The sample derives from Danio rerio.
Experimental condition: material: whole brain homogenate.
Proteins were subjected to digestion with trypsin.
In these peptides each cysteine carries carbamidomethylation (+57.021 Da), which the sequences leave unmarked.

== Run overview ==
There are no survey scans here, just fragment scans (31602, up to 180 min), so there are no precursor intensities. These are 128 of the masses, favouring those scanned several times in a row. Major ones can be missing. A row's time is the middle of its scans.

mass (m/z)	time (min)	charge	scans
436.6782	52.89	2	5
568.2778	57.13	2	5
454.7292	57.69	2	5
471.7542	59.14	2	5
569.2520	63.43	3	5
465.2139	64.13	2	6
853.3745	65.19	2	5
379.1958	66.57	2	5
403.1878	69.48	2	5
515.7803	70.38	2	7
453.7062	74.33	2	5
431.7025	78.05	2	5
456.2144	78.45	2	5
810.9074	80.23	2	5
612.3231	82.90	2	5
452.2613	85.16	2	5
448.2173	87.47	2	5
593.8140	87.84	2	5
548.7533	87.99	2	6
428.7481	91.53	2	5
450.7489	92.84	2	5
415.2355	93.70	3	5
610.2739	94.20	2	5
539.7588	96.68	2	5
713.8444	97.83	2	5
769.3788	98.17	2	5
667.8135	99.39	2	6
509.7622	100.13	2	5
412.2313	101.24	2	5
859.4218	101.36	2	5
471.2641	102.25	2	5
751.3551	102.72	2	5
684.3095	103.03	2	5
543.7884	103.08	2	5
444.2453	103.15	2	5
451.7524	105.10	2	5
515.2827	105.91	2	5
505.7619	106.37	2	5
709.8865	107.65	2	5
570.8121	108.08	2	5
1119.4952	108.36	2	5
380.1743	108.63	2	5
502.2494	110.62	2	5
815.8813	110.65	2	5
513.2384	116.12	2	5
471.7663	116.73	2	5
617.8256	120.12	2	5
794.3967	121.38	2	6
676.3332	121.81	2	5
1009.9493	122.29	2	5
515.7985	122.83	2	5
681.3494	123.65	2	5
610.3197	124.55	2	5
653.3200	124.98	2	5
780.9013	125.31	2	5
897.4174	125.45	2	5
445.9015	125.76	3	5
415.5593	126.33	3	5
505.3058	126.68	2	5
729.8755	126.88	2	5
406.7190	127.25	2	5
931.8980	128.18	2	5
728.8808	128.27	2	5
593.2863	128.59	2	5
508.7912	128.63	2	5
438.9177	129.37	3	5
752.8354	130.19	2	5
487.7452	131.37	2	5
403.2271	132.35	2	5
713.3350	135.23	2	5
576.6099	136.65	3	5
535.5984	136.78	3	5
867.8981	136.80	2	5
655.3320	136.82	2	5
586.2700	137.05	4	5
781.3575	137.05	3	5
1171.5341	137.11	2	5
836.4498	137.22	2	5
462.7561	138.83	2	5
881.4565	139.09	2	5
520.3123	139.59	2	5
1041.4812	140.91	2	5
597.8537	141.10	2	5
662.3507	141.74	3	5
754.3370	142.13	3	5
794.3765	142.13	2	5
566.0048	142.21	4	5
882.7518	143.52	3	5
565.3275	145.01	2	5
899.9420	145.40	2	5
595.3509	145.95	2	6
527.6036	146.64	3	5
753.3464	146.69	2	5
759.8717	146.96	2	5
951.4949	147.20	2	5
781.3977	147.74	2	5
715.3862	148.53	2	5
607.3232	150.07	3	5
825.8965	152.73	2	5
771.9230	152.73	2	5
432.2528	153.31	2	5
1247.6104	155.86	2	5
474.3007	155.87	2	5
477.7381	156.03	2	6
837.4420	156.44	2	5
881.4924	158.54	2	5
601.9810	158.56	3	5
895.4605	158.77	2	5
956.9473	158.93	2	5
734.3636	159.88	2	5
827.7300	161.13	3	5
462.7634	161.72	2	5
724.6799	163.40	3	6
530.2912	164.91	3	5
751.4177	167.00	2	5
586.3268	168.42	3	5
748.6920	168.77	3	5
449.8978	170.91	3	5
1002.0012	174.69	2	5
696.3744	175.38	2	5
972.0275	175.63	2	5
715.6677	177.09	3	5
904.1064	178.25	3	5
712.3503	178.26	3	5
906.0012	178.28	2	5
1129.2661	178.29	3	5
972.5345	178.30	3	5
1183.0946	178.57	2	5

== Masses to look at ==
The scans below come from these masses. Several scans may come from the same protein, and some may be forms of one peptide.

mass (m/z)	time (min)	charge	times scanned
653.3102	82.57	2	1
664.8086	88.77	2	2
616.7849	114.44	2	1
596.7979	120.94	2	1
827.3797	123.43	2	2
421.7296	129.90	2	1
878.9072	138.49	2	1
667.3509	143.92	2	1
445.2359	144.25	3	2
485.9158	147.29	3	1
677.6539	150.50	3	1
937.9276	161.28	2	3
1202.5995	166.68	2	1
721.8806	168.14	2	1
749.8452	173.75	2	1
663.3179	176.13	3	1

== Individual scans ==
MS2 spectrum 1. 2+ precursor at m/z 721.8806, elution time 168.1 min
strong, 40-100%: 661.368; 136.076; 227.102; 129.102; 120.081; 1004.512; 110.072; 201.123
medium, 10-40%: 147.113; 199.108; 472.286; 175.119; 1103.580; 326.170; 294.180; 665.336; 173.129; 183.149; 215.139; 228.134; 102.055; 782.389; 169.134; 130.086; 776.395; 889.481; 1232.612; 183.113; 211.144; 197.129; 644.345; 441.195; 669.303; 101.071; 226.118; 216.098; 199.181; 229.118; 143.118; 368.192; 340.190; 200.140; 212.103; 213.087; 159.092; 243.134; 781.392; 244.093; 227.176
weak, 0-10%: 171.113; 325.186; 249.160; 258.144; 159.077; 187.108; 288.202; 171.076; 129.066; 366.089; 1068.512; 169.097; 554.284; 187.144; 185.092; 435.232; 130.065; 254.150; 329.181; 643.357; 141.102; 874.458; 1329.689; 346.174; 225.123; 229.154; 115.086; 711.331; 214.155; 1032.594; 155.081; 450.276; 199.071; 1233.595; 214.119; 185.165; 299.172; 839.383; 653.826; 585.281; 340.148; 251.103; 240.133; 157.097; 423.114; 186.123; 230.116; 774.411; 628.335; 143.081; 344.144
Annotated peaks:
147.113  y1 +K
294.180  y2 +F
450.276  y4 +GV
661.368  y6 +PN
776.395  y7 +D
889.481  y8 +L
1004.512  y9 +D
1103.580  y10 +V
1232.612  y11 +E
1329.689  y12 +P
665.336  y12 2+
211.144  b2 +IP
340.190  b3 +E
554.284  b5 +VD
782.389  b7 +LD
129.102  y1-H2O
130.086  y1-NH3
644.345  y6-NH3
183.149  a2
326.170  internal PEV
344.144  internal EVD
368.192  internal PNGV
102.055  imm(E)
120.081  imm(F)
Candidates, best first: {"IPEVDLDPNGVFK": 0.99}
From: 14 kDa phosphohistidine phosphatase isoform X1 (phpt1, A0AC58I8L7)

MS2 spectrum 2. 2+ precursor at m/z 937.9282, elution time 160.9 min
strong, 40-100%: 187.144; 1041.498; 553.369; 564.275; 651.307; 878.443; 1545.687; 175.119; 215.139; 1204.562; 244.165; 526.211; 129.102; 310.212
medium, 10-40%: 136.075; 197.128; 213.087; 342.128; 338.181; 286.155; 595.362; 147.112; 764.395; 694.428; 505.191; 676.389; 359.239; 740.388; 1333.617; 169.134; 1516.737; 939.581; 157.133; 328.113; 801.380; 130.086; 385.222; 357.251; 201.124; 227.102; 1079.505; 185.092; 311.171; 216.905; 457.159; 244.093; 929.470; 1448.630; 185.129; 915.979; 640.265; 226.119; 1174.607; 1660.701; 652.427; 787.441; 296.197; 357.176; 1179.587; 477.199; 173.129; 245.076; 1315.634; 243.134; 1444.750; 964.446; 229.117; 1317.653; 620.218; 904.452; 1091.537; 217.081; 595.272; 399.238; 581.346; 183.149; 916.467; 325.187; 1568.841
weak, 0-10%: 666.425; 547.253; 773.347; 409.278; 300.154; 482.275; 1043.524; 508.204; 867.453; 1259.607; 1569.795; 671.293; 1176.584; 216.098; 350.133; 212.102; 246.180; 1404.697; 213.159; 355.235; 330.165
Annotated peaks:
175.119  y1 +R
338.181  y2 +Y
564.275  y4 +PE
651.307  y5 +S
764.395  y6 +L
878.443  y7 +N
1041.498  y8 +Y
1204.562  y9 +Y
1333.617  y10 +E
1448.630  y11 +D
1545.687  y12 +P
773.347  y12 2+
1660.701  y13 +D
215.139  b2 +TL
330.165  b3 +D
671.293  b6 +PDE
547.253  y4-NH3
197.128  b2-H2O
187.144  a2
328.113  internal DPD
342.128  internal PDE
457.159  internal DPDE
477.199  internal SPEY
505.191  internal PDEY
136.075  imm(Y)
Candidates, best first: {"TLDPDEYYNLSPEYR": 0.99}
From: NADH dehydrogenase [ubiquinone] 1 beta subcomplex subunit 4 (ndufb4, Q6PBK0)

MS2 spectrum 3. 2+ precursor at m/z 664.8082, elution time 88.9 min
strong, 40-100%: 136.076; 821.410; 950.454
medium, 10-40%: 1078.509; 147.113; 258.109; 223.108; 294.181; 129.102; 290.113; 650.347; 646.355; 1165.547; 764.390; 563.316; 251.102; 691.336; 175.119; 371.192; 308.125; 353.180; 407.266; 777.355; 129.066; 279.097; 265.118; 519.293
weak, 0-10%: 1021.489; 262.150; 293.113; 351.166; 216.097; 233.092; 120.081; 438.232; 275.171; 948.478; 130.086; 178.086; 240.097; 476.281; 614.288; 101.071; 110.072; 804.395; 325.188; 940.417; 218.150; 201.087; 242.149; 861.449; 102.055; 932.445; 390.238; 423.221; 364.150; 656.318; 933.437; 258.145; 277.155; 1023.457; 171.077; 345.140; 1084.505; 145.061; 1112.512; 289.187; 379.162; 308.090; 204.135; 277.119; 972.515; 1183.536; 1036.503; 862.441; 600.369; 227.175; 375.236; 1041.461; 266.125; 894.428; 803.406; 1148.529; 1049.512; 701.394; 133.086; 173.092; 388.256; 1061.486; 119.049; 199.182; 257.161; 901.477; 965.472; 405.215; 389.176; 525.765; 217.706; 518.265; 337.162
Annotated peaks:
175.119  y1 +R
262.150  y2 +S
375.236  y3 +L
476.281  y4 +T
563.316  y5 +S
650.347  y6 +S
764.390  y7 +N
821.410  y8 +G
950.454  y9 +E
1021.489  y10 +A
1078.509  y11 +G
1165.547  y12 +S
251.102  b2 +YS
308.125  b3 +G
379.162  b4 +A
803.406  y8-H2O
932.445  y9-H2O
1061.486  y11-NH3
233.092  b2-H2O
290.113  b3-H2O
223.108  a2
351.166  a4
101.071  internal GA-CO
129.066  internal GA
145.061  internal SG
173.092  internal AE-CO
201.087  internal AE
216.097  internal SGA
240.097  internal GAE-H2O
258.109  internal GAE
345.140  internal SGAE
102.055  imm(E)
136.076  imm(Y)
Candidates, best first: {"YSGAEGNSSTLSR": 0.99}
From: Protein S100 (s100a10b, Q7ZVA4)

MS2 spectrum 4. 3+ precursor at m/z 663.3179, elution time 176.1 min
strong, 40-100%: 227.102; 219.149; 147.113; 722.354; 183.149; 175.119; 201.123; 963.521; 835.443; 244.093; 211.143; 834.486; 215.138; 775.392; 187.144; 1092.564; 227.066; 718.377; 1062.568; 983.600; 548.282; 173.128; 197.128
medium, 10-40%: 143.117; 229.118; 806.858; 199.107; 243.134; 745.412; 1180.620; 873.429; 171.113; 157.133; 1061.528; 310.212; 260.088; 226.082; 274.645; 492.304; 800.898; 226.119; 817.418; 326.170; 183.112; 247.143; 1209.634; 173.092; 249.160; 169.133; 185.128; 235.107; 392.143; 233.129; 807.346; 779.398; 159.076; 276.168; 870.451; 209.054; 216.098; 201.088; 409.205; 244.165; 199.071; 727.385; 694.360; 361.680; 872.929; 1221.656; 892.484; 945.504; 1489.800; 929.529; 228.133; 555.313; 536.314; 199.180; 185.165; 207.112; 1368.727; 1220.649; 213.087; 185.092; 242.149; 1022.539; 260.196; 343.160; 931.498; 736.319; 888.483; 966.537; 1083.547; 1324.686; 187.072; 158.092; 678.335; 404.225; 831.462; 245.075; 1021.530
Annotated peaks:
147.113  y1 +K
409.205  y3 +FD
834.486  y7
963.521  y8 +E
1324.686  y11 +DFV
800.898  y13 2+ +FE
872.929  y15 2+ +GS
244.093  b2 +DQ
945.504  y8-H2O
718.377  y12-H2O 2+
226.082  b2-H2O
227.066  b2-NH3
216.098  a2
873.429  y15 2+ iso1
Candidates, best first: {"DQGSFEDFVEGLRVFDK": 0.90}
From: Myosin light polypeptide 6 isoform X1 (myl6, F1QWU4)

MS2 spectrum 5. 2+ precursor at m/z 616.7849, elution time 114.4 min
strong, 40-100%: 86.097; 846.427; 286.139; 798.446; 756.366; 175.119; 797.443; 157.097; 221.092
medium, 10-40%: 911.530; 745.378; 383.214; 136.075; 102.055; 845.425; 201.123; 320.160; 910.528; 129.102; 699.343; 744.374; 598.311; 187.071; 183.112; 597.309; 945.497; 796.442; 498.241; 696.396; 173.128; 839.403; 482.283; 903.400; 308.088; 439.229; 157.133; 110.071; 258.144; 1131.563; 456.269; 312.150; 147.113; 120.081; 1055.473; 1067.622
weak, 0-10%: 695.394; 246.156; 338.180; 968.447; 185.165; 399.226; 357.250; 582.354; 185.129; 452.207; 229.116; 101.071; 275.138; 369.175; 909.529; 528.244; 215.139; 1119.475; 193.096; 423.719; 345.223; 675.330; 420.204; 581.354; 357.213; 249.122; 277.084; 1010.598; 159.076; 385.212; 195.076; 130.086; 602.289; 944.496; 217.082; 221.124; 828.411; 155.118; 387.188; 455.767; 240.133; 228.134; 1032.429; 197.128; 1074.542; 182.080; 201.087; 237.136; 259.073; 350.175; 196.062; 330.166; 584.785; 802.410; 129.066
Annotated peaks:
175.119  y1 +R
338.180  y2 +Y
439.229  y3 +T
602.289  y4 +Y
699.343  y5 +P
350.175  y5 2+
756.366  y6 +G
903.400  y7 +M[Oxidation]
452.207  y7 2+
1119.475  y9 +SE
201.123  b2 +LS
330.166  b3 +E
839.403  y7-CH4SO
420.204  y7-CH4SO 2+
968.447  y8-CH4SO
1055.473  y9-CH4SO
183.112  b2-H2O
173.128  a2
584.785  p-CH4SO 2+
86.097  imm(L/I)
102.055  imm(E)
136.075  imm(Y)
Candidates, best first: {"LSEM[Oxidation]GPYTYR": 0.99}
From: Lysosome membrane protein 2 isoform X1 (scarb2b, A0A2R8Q7M1)
Probable co-eluting peptide: VGEVTFVDAHR, charge 2, m/z 615.32; its peaks: b2 157.097, b3 286.139, y3 383.214, y4 498.241, y5 597.309, y6 744.374, y7 845.425, y8 944.496

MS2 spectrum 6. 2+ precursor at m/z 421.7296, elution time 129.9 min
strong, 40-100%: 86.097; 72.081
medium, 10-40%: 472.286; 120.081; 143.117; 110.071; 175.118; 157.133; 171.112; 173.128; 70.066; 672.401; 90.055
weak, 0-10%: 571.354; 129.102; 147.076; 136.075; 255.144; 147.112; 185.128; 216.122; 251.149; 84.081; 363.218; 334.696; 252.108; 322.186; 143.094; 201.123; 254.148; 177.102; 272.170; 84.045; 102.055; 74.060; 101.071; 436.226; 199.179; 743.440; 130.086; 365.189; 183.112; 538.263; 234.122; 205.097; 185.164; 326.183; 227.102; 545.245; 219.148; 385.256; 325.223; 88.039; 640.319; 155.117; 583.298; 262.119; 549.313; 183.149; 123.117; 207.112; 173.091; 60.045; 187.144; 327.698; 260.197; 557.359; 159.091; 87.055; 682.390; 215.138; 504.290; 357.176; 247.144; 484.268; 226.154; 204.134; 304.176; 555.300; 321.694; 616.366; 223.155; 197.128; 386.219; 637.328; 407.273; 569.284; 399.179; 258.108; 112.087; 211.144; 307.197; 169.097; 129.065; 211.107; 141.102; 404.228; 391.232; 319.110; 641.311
Annotated peaks:
90.055  y1 +A
147.076  y2 +G
545.245  y5 +HNF
365.189  y7 2+ +AL
185.128  b2 +LA
549.313  b5 +LHN
129.065  y2-H2O
157.133  a2
322.186  internal ALH
399.179  internal HNF
436.226  internal ALHN
86.097  imm(L/I)
87.055  imm(N)
110.071  imm(H)
120.081  imm(F)
Candidates, best first: {"LALHNFGA": 0.99}
From: Nuclear transport factor 2 (nutf2l, Q6DC81)
Probable co-eluting peptide: VATVSLPR, charge 2, m/z 421.76; its peaks: b2 171.112, y1 175.118, y2 272.170, y3 385.256, y4 472.286, y5 571.354, y6 672.401, y7 743.440

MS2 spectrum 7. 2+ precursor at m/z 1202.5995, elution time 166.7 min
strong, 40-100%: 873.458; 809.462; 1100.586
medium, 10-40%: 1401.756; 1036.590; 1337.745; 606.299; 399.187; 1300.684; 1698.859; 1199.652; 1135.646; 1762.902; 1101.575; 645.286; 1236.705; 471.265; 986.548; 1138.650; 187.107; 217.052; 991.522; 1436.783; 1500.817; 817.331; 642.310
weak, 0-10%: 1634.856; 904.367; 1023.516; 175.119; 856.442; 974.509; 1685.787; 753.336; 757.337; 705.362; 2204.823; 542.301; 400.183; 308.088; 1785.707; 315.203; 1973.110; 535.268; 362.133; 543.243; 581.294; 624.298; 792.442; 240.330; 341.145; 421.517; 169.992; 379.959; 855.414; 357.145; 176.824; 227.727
Annotated peaks:
175.119  y1 +R
535.268  y4 +VM[Oxidation]N
606.299  y5 +A
705.362  y6 +V
873.458  y8 +PA
986.548  y9 +I
1100.586  y10 +N
1199.652  y11 +V
1300.684  y12 +T
1401.756  y13 +T
1500.817  y14 +V
1762.902  y16 +DM[Oxidation]
1023.516  y19 2+ +PSV
187.107  b2 +SV
543.243  b6
642.310  b7 +V
757.337  b8 +D
904.367  b9 +M[Oxidation]
471.265  y4-CH4SO
542.301  y5-CH4SO
809.462  y8-CH4SO
856.442  y8-NH3
1036.590  y10-CH4SO
1236.705  y12-CH4SO
1337.745  y13-CH4SO
991.522  y19-CH4SO 2+
341.145  b4-H2O
624.298  b7-H2O
399.187  internal DPSV
645.286  internal PSVDM[Oxidation]V
Candidates, best first: {"SVGDPSVDM[Oxidation]VTTVNIPAVAVM[Oxidation]NR": 0.99}
From: Lysosome membrane protein 2 isoform X1 (scarb2b, A0A2R8Q7M1)

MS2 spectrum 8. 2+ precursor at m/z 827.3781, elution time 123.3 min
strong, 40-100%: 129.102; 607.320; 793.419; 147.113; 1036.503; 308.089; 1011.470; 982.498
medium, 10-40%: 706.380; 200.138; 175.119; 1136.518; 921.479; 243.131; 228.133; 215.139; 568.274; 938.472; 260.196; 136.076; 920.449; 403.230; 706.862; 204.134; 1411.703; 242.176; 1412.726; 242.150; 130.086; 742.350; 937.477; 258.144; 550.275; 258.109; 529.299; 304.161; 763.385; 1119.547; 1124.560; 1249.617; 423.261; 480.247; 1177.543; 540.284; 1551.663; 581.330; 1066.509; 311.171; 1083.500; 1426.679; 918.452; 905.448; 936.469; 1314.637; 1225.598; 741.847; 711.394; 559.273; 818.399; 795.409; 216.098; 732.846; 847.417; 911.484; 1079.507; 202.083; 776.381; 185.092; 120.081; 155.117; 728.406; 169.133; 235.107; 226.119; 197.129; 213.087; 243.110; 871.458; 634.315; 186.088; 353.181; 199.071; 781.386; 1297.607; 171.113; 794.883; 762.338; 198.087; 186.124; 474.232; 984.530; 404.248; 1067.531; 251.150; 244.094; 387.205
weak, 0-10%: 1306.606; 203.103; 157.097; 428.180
Annotated peaks:
175.119  y1 +R
304.161  y2 +E
403.230  y3 +V
607.320  y5 +GF
706.380  y6 +V
793.419  y7 +S
921.479  y8 +Q
1036.503  y9 +D
243.131  b2 +IE
1119.547  y10-CH4SO
215.139  a2
120.081  imm(F)
Candidates, best first: {"IENNM[Oxidation]DQSVGFVER": 0.99}
From: Syntaxin-3 (stx3b, A0A8M9QP33)
Probable co-eluting peptide: INSNTITEFSERDK, charge 2, m/z 827.41; its peaks: y1 147.113, b2 228.133, y5 634.315, y6 781.386, y8 1011.470, y9 1124.560, y10 1225.598, y12 1426.679

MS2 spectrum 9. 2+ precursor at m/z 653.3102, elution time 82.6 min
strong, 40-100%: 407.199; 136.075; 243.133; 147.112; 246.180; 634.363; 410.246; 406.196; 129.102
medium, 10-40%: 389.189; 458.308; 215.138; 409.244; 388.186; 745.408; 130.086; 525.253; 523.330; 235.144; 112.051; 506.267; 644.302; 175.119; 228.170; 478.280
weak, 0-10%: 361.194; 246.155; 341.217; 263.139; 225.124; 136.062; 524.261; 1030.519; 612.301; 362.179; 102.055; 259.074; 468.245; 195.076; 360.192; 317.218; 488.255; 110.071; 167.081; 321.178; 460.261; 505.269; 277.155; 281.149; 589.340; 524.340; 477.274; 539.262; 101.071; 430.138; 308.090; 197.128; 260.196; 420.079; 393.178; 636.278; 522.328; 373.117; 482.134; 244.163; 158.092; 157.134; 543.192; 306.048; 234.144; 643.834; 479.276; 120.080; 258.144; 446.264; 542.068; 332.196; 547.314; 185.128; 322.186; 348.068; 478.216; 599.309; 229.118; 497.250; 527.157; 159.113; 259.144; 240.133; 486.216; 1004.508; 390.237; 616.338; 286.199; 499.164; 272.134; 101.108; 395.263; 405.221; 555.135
Annotated peaks:
147.112  y1 +K
260.196  y2 +I
317.218  y3 +G
446.264  y4 +E
745.408  y7 +PTT
1030.519  y10 +NGN
129.102  y1-H2O
130.086  y1-NH3
259.074  b2-NH3
373.117  b3-NH3
430.138  b4-NH3
543.192  b5-H2O
101.071  a1
644.302  p-H2O 2+
101.108  imm(K)
102.055  imm(E)
Candidates, best first: {"QM[Oxidation]NGNPTTEGIK": 0.90}
From: 28S rRNA (Cytosine(4447)-C(5))-methyltransferase (nop2, A0A8M1P6F7)

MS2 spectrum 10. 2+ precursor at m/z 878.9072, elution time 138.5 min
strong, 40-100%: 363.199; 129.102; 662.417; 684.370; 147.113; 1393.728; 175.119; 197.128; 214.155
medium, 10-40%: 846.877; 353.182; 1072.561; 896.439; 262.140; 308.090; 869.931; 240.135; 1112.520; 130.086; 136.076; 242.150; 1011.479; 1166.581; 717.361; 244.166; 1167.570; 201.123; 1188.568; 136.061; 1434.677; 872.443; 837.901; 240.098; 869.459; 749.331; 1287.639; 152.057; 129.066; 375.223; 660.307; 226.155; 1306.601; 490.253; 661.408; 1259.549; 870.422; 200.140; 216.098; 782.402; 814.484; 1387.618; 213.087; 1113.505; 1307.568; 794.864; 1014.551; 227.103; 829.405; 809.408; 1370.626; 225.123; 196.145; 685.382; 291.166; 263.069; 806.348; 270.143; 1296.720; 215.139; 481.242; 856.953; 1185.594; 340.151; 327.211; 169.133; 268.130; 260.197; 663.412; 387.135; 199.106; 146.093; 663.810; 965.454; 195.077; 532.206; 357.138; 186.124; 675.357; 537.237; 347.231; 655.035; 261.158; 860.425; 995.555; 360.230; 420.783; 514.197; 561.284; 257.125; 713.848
Annotated peaks:
147.113  y1 +K
262.140  y2 +D
375.223  y3 +I
490.253  y4 +D
561.284  y5 +A
809.408  y7 +FT
896.439  y8 +S
1011.479  y9 +D
1112.520  y10 +T
1259.549  y11 +M[Oxidation]
1387.618  y12 +Q
242.150  b2 +QI
129.102  y1-H2O
130.086  y1-NH3
749.331  y13-H2O 2+
225.123  b2-NH3
353.182  b3-NH3
481.242  b4-NH3
214.155  a2
Candidates, best first: {"QIQQM[Oxidation]TDSFTADIDK": 0.99}
From: Ribosome-recycling factor, mitochondrial isoform X1 (mrrf, A0AC58GJD1)
Probable co-eluting peptide: IGRIEDVTPIPSDSTR, charge 2, m/z 878.47; its peaks: y1 175.119, y3 363.199, b6 684.370, y10 1072.561, b13 1393.728

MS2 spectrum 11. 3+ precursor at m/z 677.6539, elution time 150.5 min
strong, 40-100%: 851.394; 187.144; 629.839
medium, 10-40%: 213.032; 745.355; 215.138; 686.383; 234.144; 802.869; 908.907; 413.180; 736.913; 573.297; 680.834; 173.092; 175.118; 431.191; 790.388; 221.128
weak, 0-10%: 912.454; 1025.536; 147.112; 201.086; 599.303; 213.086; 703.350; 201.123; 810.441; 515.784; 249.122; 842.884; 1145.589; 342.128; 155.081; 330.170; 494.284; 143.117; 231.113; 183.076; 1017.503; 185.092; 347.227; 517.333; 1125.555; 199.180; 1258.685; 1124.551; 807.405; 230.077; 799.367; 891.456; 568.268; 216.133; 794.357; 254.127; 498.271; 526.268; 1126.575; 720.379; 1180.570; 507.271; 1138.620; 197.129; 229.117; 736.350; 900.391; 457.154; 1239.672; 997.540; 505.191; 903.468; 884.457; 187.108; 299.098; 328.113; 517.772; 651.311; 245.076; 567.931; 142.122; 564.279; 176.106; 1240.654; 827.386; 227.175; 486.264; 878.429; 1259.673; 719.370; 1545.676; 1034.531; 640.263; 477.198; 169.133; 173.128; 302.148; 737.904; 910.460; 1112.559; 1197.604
Relative to scan 2, the neutral mass is about 156.10 Da heavier. The peaks in common include scan 2's b2 and y1. Moved by the same mass: scan 2's y2 to 494.284 (y3 here), y4 to 720.379 (y5 here), y5 to 807.405 (y6 here), y7 to 1034.531 (y8 here), y8 to 1197.604 (y9 here).
Annotated peaks:
175.118  y1 +R
494.284  y3 +YR
720.379  y5 +PE
807.405  y6 +S
1034.531  y8 +NL
517.772  y8 2+
1197.604  y9 +Y
599.303  y9 2+
680.834  y10 2+ +Y
745.355  y11 2+ +E
802.869  y12 2+ +D
851.394  y13 2+ +P
567.931  y13 3+
908.907  y14 2+ +D
215.138  b2 +TL
703.350  y5-NH3
790.388  y6-NH3
903.468  y7-NH3
1017.503  y8-NH3
1180.570  y9-NH3
736.350  y11-H2O 2+
794.357  y12-NH3 2+
842.884  y13-NH3 2+
900.391  y14-NH3 2+
197.129  b2-H2O
187.144  a2
173.128  internal LS-CO
185.092  internal SP
201.123  internal LS
213.086  internal DP
229.117  internal LD
245.076  internal DE
328.113  internal DPD
342.128  internal PDE
457.154  internal DPDE
477.198  internal SPEY
505.191  internal PDEY
568.268  y13 3+ iso1
Candidates, best first: {"TLDPDEYYNLSPEYRR": 0.99}
From: NADH dehydrogenase [ubiquinone] 1 beta subcomplex subunit 4 (ndufb4, Q6PBK0)

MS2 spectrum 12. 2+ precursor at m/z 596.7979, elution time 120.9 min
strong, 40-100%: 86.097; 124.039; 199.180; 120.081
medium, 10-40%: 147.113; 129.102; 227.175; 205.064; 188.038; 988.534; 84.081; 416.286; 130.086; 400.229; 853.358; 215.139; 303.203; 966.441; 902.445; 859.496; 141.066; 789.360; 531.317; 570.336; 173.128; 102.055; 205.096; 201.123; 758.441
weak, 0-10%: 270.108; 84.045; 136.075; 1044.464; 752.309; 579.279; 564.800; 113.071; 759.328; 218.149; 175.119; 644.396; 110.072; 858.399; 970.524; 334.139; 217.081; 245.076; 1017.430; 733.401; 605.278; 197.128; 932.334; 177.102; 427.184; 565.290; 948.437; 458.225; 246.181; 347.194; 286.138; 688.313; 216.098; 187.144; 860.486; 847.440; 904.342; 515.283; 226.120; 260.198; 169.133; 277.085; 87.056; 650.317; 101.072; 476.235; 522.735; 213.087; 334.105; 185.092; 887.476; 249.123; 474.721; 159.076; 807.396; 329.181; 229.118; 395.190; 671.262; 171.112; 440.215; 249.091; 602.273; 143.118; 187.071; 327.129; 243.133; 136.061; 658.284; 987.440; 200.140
Annotated peaks:
147.113  y1 +K
246.181  y2 +V
303.203  y3 +G
416.286  y4 +I
531.317  y5 +D
644.396  y6 +I
758.441  y7 +N
859.496  y8 +T
988.534  y9 +E
205.064  b2 +GM[Oxidation]
334.105  b3 +E
129.102  y1-H2O
130.086  y1-NH3
970.524  y9-H2O
141.066  b2-CH4SO
270.108  b3-CH4SO
564.800  p-CH4SO 2+
286.138  internal DIG
329.181  internal TNI
458.225  internal ETNI
84.045  imm(E-H2O)
84.081  imm(K-NH3)
86.097  imm(L/I)
87.056  imm(N)
102.055  imm(E)
Candidates, best first: {"GM[Oxidation]ETNIDIGVK": 0.99}
From: Calponin (cnn3a, Q7T303)
Probable co-eluting peptide: LLLTM[Oxidation]EEEAK, charge 2, m/z 596.81; its peaks: y2 218.149, b2 227.175, y3 347.194, y4 476.235, y5 605.278, y6 752.309, y7 853.358, y8 966.441

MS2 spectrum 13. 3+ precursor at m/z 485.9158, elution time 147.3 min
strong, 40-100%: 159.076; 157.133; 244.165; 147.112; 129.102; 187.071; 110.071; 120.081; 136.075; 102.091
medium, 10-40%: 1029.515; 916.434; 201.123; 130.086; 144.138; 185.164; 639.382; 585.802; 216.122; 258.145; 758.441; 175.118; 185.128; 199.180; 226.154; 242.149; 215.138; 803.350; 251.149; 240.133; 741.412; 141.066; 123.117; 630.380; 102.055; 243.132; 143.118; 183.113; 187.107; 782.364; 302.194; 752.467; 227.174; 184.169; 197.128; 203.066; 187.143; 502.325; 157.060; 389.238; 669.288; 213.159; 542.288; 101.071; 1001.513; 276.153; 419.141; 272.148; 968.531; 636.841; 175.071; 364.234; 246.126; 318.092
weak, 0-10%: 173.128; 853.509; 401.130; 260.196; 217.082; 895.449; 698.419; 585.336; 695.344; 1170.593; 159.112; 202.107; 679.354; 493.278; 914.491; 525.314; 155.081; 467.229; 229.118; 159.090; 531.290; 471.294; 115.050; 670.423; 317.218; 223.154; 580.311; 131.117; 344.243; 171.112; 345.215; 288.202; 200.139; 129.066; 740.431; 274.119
Annotated peaks:
147.112  y1 +K
276.153  y2 +E
389.238  y3 +I
502.325  y4 +L
639.382  y5 +H
752.467  y6 +I
853.509  y7 +T
968.531  y8 +D
542.288  y9 2+ +D
1170.593  y10 +S
585.802  y10 2+
187.071  b2 +DA
129.102  y1-H2O
130.086  y1-NH3
159.076  a2
258.145  a3
318.092  internal SDD
364.234  internal IHL
419.141  internal SDDT
493.278  internal HLIE
102.055  imm(E)
110.071  imm(H)
Candidates, best first: {"DAVSDDTIHLIEK": 0.99}
From: Ribosome-recycling factor, mitochondrial isoform X1 (mrrf, A0AC58GJD1)

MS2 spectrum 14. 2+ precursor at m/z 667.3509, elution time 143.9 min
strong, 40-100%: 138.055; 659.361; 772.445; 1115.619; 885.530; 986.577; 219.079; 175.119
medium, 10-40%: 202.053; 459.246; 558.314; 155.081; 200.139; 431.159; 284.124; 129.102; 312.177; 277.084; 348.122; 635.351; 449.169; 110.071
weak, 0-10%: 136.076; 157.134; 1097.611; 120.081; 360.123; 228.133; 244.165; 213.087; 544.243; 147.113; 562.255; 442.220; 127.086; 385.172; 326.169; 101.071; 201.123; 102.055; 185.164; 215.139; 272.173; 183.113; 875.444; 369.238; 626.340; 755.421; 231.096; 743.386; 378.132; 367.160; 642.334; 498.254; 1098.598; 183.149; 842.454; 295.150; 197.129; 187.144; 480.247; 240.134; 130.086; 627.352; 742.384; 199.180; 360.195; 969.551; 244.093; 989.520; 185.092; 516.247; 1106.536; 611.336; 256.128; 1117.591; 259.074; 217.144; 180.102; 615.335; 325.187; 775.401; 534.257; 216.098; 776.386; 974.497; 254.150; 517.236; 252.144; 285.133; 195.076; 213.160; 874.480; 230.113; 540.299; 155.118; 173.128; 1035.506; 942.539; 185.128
Annotated peaks:
175.119  y1 +R
312.177  y2 +H
459.246  y3 +F
558.314  y4 +V
659.361  y5 +T
772.445  y6 +I
885.530  y7 +L
986.577  y8 +T
1115.619  y9 +E
219.079  b2 +AM[Oxidation]
348.122  b3 +E
449.169  b4 +T
562.255  b5 +L
776.386  b7 +IT
295.150  y2-NH3
442.220  y3-NH3
540.299  y4-H2O
642.334  y5-NH3
755.421  y6-NH3
969.551  y8-NH3
1097.611  y9-H2O
1098.598  y9-NH3
155.081  b2-CH4SO
284.124  b3-CH4SO
385.172  b4-CH4SO
431.159  b4-H2O
498.254  b5-CH4SO
544.243  b5-H2O
611.336  b6-CH4SO
534.257  a5
635.351  p-CH4SO 2+
173.128  internal TV-CO
183.113  internal TV-H2O
187.144  internal TL-CO
197.129  internal TL-H2O
201.123  internal TV
213.087  internal ET-H2O
215.139  internal TL
231.096  internal ET
259.074  internal M[Oxidation]E-H2O
277.084  internal M[Oxidation]E
285.133  internal FH
360.123  internal M[Oxidation]ET-H2O
378.132  internal M[Oxidation]ET
102.055  imm(E)
110.071  imm(H)
120.081  imm(F)
Candidates, best first: {"AM[Oxidation]ETLITVFHR": 0.99}
From: Protein S100 (s100a10b, Q7ZVA4)

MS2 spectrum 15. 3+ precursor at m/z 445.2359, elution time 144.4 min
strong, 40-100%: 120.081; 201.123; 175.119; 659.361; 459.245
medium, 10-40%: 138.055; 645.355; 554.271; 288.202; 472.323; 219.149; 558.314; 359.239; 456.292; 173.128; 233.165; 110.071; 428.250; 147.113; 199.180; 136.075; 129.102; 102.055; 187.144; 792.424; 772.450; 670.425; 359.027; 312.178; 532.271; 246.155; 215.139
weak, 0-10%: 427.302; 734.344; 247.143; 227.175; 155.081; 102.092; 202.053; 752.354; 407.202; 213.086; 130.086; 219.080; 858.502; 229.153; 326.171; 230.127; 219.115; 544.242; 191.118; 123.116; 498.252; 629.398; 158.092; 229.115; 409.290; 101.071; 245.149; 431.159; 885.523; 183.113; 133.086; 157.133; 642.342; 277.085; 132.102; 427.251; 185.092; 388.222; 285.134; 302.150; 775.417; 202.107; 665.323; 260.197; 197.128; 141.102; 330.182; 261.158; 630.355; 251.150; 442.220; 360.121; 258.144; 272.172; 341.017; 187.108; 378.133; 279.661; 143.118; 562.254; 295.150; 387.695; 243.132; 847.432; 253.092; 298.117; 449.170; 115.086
The same neutral mass as scan 14, in a different charge state. Shared peaks include scan 14's b5, y1, y2, y3, y4, y5, y6 and y7.
Annotated peaks:
175.119  y1 +R
312.178  y2 +H
459.245  y3 +F
230.127  y3 2+
558.314  y4 +V
279.661  y4 2+
659.361  y5 +T
330.182  y5 2+
772.450  y6 +I
885.523  y7 +L
219.080  b2 +AM[Oxidation]
449.170  b4 +ET
562.254  b5 +L
158.092  y1-NH3
295.150  y2-NH3
442.220  y3-NH3
155.081  b2-CH4SO
431.159  b4-H2O
498.252  b5-CH4SO
544.242  b5-H2O
360.121  internal M[Oxidation]ET-H2O
378.133  internal M[Oxidation]ET
102.055  imm(E)
110.071  imm(H)
120.081  imm(F)
Candidates, best first: {"AM[Oxidation]ETLITVFHR": 0.99}
From: Protein S100 (s100a10b, Q7ZVA4)

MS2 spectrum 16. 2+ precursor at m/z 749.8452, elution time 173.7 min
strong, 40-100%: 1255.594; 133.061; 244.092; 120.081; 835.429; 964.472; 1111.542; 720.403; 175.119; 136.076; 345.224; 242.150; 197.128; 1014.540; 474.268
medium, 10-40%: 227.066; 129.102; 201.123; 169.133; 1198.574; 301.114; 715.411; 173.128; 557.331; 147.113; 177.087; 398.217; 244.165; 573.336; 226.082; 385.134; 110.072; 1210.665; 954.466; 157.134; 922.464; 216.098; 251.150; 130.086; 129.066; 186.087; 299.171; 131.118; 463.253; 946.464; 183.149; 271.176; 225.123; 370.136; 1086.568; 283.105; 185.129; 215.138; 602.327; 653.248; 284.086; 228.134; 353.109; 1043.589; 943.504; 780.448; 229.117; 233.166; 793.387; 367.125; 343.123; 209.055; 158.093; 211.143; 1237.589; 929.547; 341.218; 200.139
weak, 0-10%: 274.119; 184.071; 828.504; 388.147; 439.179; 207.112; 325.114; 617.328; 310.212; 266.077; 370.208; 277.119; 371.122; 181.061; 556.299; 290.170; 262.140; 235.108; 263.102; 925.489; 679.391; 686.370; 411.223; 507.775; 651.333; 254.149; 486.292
Against scan 4, this peptide measures about 489.26 Da lighter. Recurring here: scan 4's b2. Shifted by that mass: that scan's y7 to 345.224 (y3 here), y8 to 474.268 (y4 here), y11 to 835.429 (y7 here).
Annotated peaks:
175.119  y1 +R
345.224  y3 +GL
474.268  y4 +E
573.336  y5 +V
720.403  y6 +F
835.429  y7 +D
964.472  y8 +E
1111.542  y9 +F
1198.574  y10 +S
1255.594  y11 +G
244.092  b2 +DQ
301.114  b3 +G
388.147  b4 +S
158.093  y1-NH3
271.176  y2-NH3
946.464  y8-H2O
1237.589  y11-H2O
226.082  b2-H2O
227.066  b2-NH3
283.105  b3-H2O
284.086  b3-NH3
370.136  b4-H2O
371.122  b4-NH3
216.098  a2
186.087  internal QG
201.123  internal VE-CO
207.112  internal SF-CO
229.117  internal VE
235.108  internal SF
263.102  internal DF
277.119  internal FE
120.081  imm(F)
Candidates, best first: {"DQGSFEDFVEGLR": 0.99}
From: Myosin light polypeptide 6 isoform X1 (myl6, F1QWU4)

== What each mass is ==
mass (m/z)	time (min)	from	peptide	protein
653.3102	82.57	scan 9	QM[Oxidation]NGNPTTEGIK	nop2
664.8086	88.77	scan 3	YSGAEGNSSTLSR	s100a10b
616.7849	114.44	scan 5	LSEM[Oxidation]GPYTYR	scarb2b
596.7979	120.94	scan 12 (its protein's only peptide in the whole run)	GM[Oxidation]ETNIDIGVK	cnn3a (rests on one peptide)
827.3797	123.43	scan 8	IENNM[Oxidation]DQSVGFVER	stx3b
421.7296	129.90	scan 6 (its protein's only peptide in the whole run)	LALHNFGA	nutf2l (rests on one peptide)
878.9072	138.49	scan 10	QIQQM[Oxidation]TDSFTADIDK	mrrf
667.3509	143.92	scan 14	AM[Oxidation]ETLITVFHR	s100a10b
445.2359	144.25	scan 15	AM[Oxidation]ETLITVFHR	s100a10b
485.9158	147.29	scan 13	DAVSDDTIHLIEK	mrrf
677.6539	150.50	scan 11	TLDPDEYYNLSPEYRR	ndufb4
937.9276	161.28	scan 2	TLDPDEYYNLSPEYR	ndufb4
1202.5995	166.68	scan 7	SVGDPSVDM[Oxidation]VTTVNIPAVAVM[Oxidation]NR	scarb2b
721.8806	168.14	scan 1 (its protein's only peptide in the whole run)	IPEVDLDPNGVFK	phpt1 (rests on one peptide)
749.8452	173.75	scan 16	DQGSFEDFVEGLR	myl6
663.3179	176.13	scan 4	DQGSFEDFVEGLRVFDK	myl6

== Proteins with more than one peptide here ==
- Scans 2 and 11: 2 peptides of NADH dehydrogenase [ubiquinone] 1 beta subcomplex subunit 4 (ndufb4, Q6PBK0). These scans cover residues 18-33 of its 130 residues.
- Scans 3, 14 and 15: 2 peptides of Protein S100 (s100a10b, Q7ZVA4). These scans cover residues 8-31 of its 100 residues.
- Scans 4 and 16: 2 peptides of Myosin light polypeptide 6 isoform X1 (myl6, F1QWU4). These scans cover residues 82-98 of its 164 residues.
- Scans 5 and 7: 2 peptides of Lysosome membrane protein 2 isoform X1 (scarb2b, A0A2R8Q7M1). These scans cover residues 86-95 and 127-149 of its 523 residues.
- Scans 10 and 13: 2 peptides of Ribosome-recycling factor, mitochondrial isoform X1 (mrrf, A0AC58GJD1). These scans cover residues 219-246 of its 257 residues.